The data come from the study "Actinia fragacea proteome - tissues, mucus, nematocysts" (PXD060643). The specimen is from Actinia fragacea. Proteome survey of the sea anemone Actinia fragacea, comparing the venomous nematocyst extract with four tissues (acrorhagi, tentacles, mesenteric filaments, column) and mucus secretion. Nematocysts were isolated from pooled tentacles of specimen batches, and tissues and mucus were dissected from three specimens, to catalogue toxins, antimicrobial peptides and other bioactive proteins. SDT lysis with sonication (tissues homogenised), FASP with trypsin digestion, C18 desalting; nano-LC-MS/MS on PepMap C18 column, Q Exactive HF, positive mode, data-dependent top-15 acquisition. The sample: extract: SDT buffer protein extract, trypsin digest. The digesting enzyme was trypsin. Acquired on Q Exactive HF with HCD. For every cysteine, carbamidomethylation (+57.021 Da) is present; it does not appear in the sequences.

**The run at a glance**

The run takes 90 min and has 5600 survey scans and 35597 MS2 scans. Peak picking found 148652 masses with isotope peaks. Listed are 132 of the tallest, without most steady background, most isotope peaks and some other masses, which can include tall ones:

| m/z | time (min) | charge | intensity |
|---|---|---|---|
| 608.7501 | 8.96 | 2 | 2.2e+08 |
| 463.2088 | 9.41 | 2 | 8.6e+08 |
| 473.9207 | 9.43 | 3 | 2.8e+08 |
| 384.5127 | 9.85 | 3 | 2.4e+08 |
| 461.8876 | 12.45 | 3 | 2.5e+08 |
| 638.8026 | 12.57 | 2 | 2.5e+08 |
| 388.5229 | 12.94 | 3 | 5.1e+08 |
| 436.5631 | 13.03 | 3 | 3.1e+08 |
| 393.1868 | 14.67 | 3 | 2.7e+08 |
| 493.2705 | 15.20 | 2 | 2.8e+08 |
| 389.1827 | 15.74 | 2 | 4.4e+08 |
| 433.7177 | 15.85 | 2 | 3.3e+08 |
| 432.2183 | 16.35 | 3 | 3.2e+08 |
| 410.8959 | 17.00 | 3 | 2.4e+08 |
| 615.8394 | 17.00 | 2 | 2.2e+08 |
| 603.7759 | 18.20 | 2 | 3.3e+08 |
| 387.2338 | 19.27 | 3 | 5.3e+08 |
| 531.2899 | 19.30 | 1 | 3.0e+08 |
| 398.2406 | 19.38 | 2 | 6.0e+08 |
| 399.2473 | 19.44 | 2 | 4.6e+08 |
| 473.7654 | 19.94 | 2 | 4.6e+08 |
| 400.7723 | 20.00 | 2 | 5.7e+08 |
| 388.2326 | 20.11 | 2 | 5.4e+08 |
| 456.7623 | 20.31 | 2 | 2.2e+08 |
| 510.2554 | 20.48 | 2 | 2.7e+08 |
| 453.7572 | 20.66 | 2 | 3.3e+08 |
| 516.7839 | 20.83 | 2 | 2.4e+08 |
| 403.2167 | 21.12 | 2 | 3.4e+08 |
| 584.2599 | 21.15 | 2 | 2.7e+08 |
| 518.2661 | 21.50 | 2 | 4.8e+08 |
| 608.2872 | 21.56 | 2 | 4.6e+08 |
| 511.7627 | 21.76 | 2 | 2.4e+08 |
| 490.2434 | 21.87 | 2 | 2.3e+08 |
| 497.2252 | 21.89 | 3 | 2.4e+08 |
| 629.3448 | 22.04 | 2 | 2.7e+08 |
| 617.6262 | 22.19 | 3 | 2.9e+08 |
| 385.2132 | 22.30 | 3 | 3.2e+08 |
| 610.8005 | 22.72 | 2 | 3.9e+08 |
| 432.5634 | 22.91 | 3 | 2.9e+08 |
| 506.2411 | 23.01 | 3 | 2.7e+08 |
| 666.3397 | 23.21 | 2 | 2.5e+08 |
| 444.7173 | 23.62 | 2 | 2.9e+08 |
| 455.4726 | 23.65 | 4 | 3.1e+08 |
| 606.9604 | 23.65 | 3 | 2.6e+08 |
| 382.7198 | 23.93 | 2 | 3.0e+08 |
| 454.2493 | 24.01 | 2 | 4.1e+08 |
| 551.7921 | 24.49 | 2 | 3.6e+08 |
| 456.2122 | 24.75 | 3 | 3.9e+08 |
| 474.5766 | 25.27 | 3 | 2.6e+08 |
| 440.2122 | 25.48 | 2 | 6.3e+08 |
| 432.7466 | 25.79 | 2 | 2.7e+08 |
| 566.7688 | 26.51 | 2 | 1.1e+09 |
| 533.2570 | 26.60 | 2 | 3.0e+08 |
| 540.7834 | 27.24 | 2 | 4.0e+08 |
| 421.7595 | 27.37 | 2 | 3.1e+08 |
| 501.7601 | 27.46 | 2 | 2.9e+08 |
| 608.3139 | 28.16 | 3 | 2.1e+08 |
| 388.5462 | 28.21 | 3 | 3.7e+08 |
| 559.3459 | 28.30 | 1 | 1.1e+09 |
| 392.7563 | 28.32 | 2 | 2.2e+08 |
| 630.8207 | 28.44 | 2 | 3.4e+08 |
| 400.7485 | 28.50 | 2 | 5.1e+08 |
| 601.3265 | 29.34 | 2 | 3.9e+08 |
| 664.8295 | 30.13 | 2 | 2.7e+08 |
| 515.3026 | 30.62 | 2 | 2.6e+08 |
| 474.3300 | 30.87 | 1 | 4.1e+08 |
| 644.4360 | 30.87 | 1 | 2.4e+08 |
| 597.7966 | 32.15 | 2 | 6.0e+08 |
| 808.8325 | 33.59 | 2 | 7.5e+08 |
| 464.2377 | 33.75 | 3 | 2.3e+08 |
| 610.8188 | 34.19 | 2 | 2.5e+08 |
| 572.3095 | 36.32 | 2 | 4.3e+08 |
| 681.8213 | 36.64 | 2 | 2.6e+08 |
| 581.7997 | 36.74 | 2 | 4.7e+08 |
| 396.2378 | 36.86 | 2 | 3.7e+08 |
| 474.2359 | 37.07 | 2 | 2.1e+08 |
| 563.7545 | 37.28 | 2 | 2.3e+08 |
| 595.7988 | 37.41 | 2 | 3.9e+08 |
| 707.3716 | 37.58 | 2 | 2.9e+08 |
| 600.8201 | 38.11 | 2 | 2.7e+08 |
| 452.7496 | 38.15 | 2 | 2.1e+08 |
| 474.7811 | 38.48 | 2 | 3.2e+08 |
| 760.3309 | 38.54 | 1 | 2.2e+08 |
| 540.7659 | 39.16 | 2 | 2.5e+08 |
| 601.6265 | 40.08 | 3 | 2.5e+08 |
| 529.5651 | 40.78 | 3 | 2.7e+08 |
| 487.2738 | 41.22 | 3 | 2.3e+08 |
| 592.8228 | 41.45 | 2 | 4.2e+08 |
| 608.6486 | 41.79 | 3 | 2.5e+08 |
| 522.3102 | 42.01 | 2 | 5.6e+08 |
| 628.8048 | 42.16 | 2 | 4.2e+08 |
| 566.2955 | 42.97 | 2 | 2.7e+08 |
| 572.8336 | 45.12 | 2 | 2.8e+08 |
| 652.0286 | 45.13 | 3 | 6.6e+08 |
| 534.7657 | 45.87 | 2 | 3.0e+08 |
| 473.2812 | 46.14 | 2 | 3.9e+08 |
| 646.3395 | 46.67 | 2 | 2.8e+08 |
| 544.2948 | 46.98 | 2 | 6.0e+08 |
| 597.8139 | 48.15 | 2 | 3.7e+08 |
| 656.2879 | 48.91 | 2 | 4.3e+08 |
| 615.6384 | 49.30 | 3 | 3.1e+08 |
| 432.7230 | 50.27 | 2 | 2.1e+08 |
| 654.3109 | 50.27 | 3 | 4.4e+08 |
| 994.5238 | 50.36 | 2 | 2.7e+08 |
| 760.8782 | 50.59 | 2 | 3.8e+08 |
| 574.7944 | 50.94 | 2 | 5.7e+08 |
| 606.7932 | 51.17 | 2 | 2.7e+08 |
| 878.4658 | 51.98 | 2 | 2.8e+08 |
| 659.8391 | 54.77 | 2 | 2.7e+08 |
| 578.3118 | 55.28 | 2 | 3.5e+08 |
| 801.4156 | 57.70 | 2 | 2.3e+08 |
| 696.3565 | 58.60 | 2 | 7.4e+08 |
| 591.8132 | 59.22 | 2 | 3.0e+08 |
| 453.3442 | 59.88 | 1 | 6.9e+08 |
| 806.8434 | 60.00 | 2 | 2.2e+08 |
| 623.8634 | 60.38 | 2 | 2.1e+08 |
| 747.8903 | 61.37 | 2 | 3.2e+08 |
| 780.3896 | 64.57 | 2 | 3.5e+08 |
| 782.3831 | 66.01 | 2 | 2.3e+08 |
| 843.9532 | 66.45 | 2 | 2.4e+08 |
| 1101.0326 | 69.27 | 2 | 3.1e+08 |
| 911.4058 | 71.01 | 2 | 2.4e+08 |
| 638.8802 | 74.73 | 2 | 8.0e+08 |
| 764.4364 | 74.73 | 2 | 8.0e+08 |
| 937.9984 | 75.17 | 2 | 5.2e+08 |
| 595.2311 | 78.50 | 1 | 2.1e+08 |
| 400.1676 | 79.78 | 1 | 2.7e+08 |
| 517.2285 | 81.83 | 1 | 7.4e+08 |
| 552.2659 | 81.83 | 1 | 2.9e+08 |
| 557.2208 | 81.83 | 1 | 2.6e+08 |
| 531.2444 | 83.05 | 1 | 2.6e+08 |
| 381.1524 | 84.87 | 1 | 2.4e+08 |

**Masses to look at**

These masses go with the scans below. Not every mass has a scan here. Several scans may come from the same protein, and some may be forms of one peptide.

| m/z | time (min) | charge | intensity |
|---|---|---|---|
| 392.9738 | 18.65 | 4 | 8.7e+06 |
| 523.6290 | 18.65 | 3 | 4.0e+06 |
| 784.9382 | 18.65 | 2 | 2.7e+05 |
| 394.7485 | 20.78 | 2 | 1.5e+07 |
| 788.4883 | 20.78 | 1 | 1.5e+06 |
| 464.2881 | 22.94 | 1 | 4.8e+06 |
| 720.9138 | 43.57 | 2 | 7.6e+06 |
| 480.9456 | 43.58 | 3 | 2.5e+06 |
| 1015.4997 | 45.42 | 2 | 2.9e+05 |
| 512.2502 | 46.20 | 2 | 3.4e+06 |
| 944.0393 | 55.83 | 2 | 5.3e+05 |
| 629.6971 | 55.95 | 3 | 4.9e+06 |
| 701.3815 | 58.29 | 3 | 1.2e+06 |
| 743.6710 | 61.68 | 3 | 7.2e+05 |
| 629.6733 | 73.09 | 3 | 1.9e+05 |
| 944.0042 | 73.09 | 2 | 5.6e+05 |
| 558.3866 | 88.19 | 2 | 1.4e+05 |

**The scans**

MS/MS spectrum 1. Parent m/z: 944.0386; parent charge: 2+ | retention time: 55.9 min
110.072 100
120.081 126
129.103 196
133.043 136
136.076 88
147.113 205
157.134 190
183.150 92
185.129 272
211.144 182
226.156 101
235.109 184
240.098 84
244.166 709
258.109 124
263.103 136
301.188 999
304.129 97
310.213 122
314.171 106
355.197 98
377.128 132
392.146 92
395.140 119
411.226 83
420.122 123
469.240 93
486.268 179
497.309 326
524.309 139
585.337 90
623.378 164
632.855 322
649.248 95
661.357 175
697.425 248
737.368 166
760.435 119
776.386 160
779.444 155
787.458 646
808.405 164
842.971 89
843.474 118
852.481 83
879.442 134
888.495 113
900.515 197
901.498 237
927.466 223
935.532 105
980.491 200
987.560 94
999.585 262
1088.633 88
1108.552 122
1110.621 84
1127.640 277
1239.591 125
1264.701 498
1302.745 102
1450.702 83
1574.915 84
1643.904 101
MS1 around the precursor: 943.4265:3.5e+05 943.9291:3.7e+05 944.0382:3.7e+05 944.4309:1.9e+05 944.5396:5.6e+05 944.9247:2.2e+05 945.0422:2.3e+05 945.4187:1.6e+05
Putative peptide: ALEPLVHQVTTLVNQPK, 99%
Source protein: Catenin alpha-2-like (LOC116299831, A0A6P8IB19, Actinia tenebrosa)
Annotation:
110.07,Imm-H
129.10,y1-H2O
147.11,y1
157.13,a2
183.15,internal PL-CO
185.13,b2
211.14,internal PL
226.16,y2-H2O
244.17,y2
310.21,internal PLV
314.17,b3
355.20,y3-NH3
411.23,b4
469.24,y4-NH3
486.27,y4
524.31,b5
585.34,y5
623.38,b6
632.86,y11++
760.44,b7
787.46,y14++
842.97,y15-H2O++
843.47,y15-NH3++
888.50,b8
900.52,y8
935.53,parent-NH3++
987.56,b9
999.59,y9
1110.62,y10-NH3
1127.64,y10
1264.70,y11
1302.75,b12
1643.90,b15

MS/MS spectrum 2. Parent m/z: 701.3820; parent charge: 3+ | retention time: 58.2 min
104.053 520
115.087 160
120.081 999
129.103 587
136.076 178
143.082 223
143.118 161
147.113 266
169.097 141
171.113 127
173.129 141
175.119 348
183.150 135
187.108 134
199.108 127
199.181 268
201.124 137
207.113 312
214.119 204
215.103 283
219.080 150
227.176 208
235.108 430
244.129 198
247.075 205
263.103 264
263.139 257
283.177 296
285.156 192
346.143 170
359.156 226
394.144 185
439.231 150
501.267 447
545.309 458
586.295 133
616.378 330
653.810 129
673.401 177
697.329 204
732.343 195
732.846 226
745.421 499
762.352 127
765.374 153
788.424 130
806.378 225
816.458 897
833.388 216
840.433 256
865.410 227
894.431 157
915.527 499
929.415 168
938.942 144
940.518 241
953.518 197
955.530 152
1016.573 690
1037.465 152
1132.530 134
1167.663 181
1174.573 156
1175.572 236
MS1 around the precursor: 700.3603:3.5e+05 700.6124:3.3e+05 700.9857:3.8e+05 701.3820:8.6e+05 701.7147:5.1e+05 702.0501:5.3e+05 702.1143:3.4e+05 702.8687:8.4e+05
Putative peptide: SKDAVPLNNFTVAESQILR, 90%
Source protein: non-specific serine/threonine protein kinase (LOC116299811, A0A6P8IEL8, Actinia tenebrosa)
Annotation:
120.08,Imm-F
175.12,y1
199.11,b2-NH3
439.23,internal PLNN
501.27,b5
586.30,internal PLNNF
616.38,y5
745.42,y6
816.46,y7
915.53,y8
1016.57,y9

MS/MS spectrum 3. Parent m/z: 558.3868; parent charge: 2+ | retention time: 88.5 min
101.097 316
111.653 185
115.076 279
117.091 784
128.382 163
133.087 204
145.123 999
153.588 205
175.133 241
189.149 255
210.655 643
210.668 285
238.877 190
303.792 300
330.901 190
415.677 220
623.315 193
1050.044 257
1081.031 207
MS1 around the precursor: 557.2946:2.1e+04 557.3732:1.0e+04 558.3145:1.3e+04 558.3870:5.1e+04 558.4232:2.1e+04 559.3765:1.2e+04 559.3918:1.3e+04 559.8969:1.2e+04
Putative peptide: unassigned

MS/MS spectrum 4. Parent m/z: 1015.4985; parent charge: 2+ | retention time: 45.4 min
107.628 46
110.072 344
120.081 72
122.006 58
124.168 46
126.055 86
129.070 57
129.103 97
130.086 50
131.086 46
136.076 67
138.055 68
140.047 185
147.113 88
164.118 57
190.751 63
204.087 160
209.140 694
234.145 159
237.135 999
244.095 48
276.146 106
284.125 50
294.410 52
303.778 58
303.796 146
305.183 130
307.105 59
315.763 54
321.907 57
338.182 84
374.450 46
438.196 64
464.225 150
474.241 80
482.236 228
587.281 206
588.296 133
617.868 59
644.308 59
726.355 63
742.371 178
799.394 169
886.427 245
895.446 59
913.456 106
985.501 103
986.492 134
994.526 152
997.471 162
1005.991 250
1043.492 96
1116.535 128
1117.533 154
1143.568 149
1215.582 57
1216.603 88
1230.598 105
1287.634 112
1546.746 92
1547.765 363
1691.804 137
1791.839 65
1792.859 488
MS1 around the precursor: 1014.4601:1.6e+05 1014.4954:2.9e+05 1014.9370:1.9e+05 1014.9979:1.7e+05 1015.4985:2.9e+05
Putative peptide: unknown

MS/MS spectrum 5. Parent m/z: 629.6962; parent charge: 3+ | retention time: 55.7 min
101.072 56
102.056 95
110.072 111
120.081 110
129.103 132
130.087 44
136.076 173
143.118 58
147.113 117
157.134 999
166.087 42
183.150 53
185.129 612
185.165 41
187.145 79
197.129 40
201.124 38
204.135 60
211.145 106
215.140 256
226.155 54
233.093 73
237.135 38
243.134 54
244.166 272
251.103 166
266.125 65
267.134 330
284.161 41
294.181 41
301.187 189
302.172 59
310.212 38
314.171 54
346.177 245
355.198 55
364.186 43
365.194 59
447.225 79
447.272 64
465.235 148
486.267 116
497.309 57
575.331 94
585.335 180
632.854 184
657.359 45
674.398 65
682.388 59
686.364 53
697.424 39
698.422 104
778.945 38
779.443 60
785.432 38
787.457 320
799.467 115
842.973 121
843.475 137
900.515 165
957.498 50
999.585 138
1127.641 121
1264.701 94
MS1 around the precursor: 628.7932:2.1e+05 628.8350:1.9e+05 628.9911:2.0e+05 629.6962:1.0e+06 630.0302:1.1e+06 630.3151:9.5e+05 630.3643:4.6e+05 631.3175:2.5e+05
The same neutral mass as scan 1, at another charge and at about the same time. Recurring here: that scan's y4, y5, y8, y9, y10, y11, y11++ and y14++.
Putative peptide: ALEPLVHQVTTLVNQPK, 99%
Source protein: Catenin alpha-2-like (LOC116299831, A0A6P8IB19, Actinia tenebrosa)
Annotation:
101.07,Imm-Q
102.06,Imm-E
110.07,Imm-H
129.10,y1-H2O
130.09,y1-NH3
147.11,y1
157.13,a2
183.15,internal PL-CO
185.13,b2
187.15,internal TL-CO
197.13,internal TL-H2O
201.12,internal VT
211.15,internal PL
215.14,internal TL
226.16,y2-H2O
237.14,internal VH
243.13,internal LE
244.17,y2
266.13,internal HQ
284.16,internal VTT-H2O
302.17,internal VTT
310.21,internal PLV
314.17,b3
355.20,y3-NH3
365.19,internal VHQ
447.27,internal PLVH
486.27,y4
575.33,internal PLVHQ
585.34,y5
632.85,y11++
674.40,internal PLVHQV
682.39,y12++
698.42,y6
778.95,y14-NH3++
779.44,y14-NH3++ 13C
787.46,y14++
799.47,y7
842.97,y15-H2O++
843.48,y15-H2O++ 13C
900.52,y8
999.59,y9
1127.64,y10
1264.70,y11

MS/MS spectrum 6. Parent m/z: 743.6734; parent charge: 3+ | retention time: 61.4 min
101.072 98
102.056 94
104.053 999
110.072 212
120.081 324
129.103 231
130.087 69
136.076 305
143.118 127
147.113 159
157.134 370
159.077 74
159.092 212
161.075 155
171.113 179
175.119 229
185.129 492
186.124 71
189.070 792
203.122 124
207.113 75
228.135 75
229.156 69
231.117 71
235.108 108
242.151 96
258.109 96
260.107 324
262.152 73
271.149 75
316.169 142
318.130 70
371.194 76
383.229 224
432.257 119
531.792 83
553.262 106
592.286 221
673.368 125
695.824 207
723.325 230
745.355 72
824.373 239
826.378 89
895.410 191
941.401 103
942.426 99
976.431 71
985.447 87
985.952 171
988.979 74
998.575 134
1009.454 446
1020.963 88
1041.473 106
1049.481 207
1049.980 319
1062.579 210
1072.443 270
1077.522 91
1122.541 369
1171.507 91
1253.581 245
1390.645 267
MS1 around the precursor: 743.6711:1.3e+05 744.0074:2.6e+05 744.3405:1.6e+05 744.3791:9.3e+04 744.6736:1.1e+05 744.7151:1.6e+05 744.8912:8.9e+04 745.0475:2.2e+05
Putative peptide: MGASTEYVHMLNATMCAVSR, 99%
Source protein: serine--tRNA ligase (LOC116300296, A0A6P8IA72, Actinia tenebrosa)
Annotation:
102.06,Imm-E
104.05,Imm-M
110.07,Imm-H
136.08,Imm-Y
143.12,internal AV-CO
159.08,internal AS
161.08,a2
171.11,internal AV
175.12,y1
189.07,b2
228.14,internal LN
260.11,b3
262.15,y2
318.13,internal STE
432.26,y4
553.26,y10-NH3++
592.29,y5
695.82,y12++
723.33,y6
745.36,y13++
824.37,y7
895.41,y8
976.43,b9
985.45,y17++
985.95,y17++ 13C
1009.45,y9
1020.96,y18++
1049.48,y19++
1049.98,y19++ 13C
1122.54,y10
1253.58,y11
1390.65,y12
Probable second peptide in the scan: LAMVMDCIGSFDK, 2+, precursor 743.84. Ions: y1 147.11, b2 185.13, b3 316.17, y7 826.38, y8 941.40, y9 1072.44, y10 1171.51

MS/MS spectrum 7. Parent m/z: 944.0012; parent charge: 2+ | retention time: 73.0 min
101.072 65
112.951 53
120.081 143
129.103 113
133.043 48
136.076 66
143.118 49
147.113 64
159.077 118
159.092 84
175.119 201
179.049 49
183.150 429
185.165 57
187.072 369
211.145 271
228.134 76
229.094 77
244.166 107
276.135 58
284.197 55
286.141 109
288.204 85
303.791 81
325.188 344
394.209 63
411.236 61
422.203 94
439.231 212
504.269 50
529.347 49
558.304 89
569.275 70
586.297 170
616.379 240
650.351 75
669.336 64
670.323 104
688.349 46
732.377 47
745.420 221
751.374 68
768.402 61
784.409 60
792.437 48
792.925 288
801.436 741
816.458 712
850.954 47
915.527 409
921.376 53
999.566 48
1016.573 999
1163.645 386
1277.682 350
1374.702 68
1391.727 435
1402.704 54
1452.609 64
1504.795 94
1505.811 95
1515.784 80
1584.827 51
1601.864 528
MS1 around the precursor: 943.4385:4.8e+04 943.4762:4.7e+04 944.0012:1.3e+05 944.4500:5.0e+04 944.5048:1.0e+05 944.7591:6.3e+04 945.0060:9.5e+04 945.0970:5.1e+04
Against scan 2, this peptide measures about 215.14 Da lighter. Recurring here: that scan's y1, y5, y6, y7, y8 and y9.
Putative peptide: DAVPLNNFTVAESQILR, 99%
Source protein: non-specific serine/threonine protein kinase (LOC116299811, A0A6P8IEL8, Actinia tenebrosa)
Annotation:
101.07,Imm-Q
120.08,Imm-F
159.08,a2
175.12,y1
183.15,internal PL-CO
187.07,b2
211.15,internal PL
228.13,internal LN
229.09,internal NN
286.14,b3
288.20,y2
325.19,internal PLN
439.23,internal PLNN
529.35,y4
586.30,internal PLNNF
616.38,y5
745.42,y6
792.44,y14-H2O++
792.93,y14-NH3++
801.44,y14++
816.46,y7
915.53,y8
1016.57,y9
1163.65,y10
1277.68,y11
1374.70,y12-NH3
1391.73,y12
1584.83,y14-NH3
1601.86,y14

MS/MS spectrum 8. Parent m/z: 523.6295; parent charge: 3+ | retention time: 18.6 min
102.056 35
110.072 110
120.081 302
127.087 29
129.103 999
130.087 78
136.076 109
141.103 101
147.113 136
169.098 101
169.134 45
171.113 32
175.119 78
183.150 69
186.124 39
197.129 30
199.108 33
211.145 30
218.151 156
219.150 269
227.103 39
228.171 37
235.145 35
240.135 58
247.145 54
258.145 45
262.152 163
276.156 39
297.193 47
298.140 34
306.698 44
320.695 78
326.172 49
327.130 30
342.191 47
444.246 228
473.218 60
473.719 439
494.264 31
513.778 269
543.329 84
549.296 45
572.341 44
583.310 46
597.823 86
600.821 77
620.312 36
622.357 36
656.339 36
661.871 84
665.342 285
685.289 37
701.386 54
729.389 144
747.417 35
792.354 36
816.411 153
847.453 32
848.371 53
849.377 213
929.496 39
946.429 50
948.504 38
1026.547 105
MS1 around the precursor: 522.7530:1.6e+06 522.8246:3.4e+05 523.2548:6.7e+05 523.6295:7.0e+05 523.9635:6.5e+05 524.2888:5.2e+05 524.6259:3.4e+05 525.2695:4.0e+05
Putative peptide: FVKPAPIDEKPEAK, 99%
Source protein: serine--tRNA ligase (LOC116300296, A0A6P8IA72, Actinia tenebrosa)
Annotation:
102.06,Imm-E
120.08,Imm-F
129.10,y1-H2O
130.09,y1-NH3
147.11,y1
218.15,y2
219.15,a2
247.15,b2
297.19,internal KPA
298.14,internal PEA
320.70,b6++
326.17,internal PID
342.19,y6-H2O++
444.25,y4
494.26,internal PAPID
513.78,y9++
543.33,b5
549.30,y10++
572.34,y5
583.31,internal PIDEK
597.82,y11++
661.87,y12++
701.39,y6
816.41,y7
929.50,y8
1026.55,y9

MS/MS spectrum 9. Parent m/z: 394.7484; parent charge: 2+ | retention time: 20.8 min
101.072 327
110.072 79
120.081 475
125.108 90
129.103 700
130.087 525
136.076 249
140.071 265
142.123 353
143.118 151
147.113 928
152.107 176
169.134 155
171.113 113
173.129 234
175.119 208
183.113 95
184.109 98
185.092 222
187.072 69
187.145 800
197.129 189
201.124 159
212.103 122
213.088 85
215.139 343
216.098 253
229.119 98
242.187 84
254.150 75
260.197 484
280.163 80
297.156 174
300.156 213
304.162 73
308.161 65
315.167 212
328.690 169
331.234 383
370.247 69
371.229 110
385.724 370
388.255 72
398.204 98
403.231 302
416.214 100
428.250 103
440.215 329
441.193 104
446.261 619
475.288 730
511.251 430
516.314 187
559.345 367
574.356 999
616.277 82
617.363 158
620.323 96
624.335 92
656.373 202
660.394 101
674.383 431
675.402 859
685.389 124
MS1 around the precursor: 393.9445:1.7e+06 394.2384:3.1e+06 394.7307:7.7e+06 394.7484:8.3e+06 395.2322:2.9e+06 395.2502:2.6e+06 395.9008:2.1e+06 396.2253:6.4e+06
Putative peptide: LTVSQIK, 99%
Source protein: serine--tRNA ligase (LOC116300296, A0A6P8IA72, Actinia tenebrosa)
Annotation:
101.07,Imm-Q
129.10,y1-H2O
130.09,y1-NH3
147.11,y1
187.15,a2
197.13,b2-H2O
215.14,b2
242.19,y2-H2O
260.20,y2
297.16,internal VSQ-H2O
315.17,internal VSQ
370.25,y3-H2O
371.23,y3-NH3
388.26,y3
416.21,internal TVSQ
428.25,internal VSQI
475.29,y4
574.36,y5
675.40,y6

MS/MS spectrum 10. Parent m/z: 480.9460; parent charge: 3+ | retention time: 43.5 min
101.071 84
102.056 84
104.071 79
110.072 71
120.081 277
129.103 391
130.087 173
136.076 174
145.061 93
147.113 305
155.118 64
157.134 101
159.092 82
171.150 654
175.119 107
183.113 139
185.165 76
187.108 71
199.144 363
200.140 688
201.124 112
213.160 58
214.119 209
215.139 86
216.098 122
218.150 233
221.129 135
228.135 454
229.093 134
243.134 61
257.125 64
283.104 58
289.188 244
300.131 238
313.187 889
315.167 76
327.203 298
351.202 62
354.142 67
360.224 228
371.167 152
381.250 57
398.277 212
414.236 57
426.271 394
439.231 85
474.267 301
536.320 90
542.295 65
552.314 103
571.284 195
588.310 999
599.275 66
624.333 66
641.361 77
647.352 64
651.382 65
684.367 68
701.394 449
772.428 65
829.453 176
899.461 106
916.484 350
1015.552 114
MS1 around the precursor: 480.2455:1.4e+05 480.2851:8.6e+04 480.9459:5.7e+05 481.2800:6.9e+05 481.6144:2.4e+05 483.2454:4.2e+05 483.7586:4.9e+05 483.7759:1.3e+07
Putative peptide: VVNIVSGALNNAAAK, 99%
Source protein: serine--tRNA ligase (LOC116300296, A0A6P8IA72, Actinia tenebrosa)
Annotation:
129.10,y1-H2O
130.09,y1-NH3
145.06,internal SG
147.11,y1
171.15,a2
185.17,internal IV-CO
187.11,internal VS
199.14,b2
200.14,y2-H2O
201.12,y2-NH3
213.16,internal IV
214.12,internal VN
216.10,internal SGA
218.15,y2
228.14,internal NI
229.09,internal NN
257.13,internal NAA
289.19,y3
300.13,internal NNA
313.19,b3
315.17,internal VSGA
327.20,internal VNI
351.20,y7++
360.22,y4
371.17,internal NNAA
398.28,a4
414.24,internal NIVS
426.27,b4
474.27,y5
571.28,y6-NH3
588.31,y6
651.38,b7-H2O
684.37,y7-NH3
701.39,y7
772.43,y8
829.45,y9
899.46,y10-NH3
916.48,y10
1015.55,y11

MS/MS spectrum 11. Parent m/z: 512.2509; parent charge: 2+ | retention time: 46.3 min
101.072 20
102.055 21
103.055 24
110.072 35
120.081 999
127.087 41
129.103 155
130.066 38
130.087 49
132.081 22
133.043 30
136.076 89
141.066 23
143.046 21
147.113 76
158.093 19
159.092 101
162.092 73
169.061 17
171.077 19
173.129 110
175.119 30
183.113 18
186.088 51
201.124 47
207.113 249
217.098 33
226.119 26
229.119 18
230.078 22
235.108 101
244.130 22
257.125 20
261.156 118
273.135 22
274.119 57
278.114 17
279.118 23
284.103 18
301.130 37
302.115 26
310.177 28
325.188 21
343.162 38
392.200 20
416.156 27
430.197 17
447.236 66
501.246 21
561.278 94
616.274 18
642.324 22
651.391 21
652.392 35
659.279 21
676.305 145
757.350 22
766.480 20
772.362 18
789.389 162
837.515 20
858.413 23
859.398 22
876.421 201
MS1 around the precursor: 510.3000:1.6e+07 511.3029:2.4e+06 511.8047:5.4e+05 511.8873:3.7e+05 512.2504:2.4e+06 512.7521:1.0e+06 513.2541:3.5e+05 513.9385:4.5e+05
Putative peptide: FSLDNWNK, 99%
Source protein: serine--tRNA ligase (LOC116300296, A0A6P8IA72, Actinia tenebrosa)
Annotation:
120.08,Imm-F
129.10,y1-H2O
130.09,y1-NH3
147.11,y1
159.09,Imm-W
173.13,internal SL-CO
183.11,internal SL-H2O
201.12,internal SL
207.11,a2
217.10,b2-H2O
229.12,internal LD
230.08,internal DN
235.11,b2
244.13,y2-NH3
261.16,y2
273.14,internal NW-CO
301.13,internal NW
343.16,internal LDN
416.16,internal DNW
430.20,y7-NH3++
447.24,y3
561.28,y4
659.28,y5-NH3
676.31,y5
772.36,y6-NH3
789.39,y6
858.41,y7-H2O
859.40,y7-NH3
876.42,y7

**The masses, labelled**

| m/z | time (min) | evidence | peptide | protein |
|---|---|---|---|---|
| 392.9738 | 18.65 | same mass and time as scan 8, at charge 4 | FVKPAPIDEKPEAK | serine--tRNA ligase (A0A6P8IA72) |
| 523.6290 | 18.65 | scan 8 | FVKPAPIDEKPEAK | serine--tRNA ligase (A0A6P8IA72) |
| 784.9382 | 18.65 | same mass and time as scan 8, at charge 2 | FVKPAPIDEKPEAK | serine--tRNA ligase (A0A6P8IA72) |
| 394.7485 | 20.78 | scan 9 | LTVSQIK | serine--tRNA ligase (A0A6P8IA72) |
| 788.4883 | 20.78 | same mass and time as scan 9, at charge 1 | LTVSQIK | serine--tRNA ligase (A0A6P8IA72) |
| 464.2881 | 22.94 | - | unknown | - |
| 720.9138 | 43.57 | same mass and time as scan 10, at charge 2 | VVNIVSGALNNAAAK | serine--tRNA ligase (A0A6P8IA72) |
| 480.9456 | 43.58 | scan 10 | VVNIVSGALNNAAAK | serine--tRNA ligase (A0A6P8IA72) |
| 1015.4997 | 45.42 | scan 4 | unknown | - |
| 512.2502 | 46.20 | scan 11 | FSLDNWNK | serine--tRNA ligase (A0A6P8IA72) |
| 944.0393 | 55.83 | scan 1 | ALEPLVHQVTTLVNQPK | Catenin alpha-2-like (A0A6P8IB19) |
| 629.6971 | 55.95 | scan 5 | ALEPLVHQVTTLVNQPK | Catenin alpha-2-like (A0A6P8IB19) |
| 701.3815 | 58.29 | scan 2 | SKDAVPLNNFTVAESQILR | non-specific serine/threonine protein kinase (A0A6P8IEL8) |
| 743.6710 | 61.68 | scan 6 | MGASTEYVHMLNATMCAVSR | serine--tRNA ligase (A0A6P8IA72) |
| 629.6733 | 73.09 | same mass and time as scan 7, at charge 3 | DAVPLNNFTVAESQILR | non-specific serine/threonine protein kinase (A0A6P8IEL8) |
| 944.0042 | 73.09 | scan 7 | DAVPLNNFTVAESQILR | non-specific serine/threonine protein kinase (A0A6P8IEL8) |
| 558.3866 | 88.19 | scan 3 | unknown | - |

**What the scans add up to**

- Scans 2 and 7: 2 peptides of non-specific serine/threonine protein kinase (LOC116299811, A0A6P8IEL8, Actinia tenebrosa). These scans cover residues 49-67 of its 464 residues.
- Scans 6, 8, 9, 10 and 11: 5 peptides of serine--tRNA ligase (LOC116300296, A0A6P8IA72, Actinia tenebrosa). These scans cover residues 48-55, 99-105, 358-372, 413-432 and 466-479 of its 510 residues.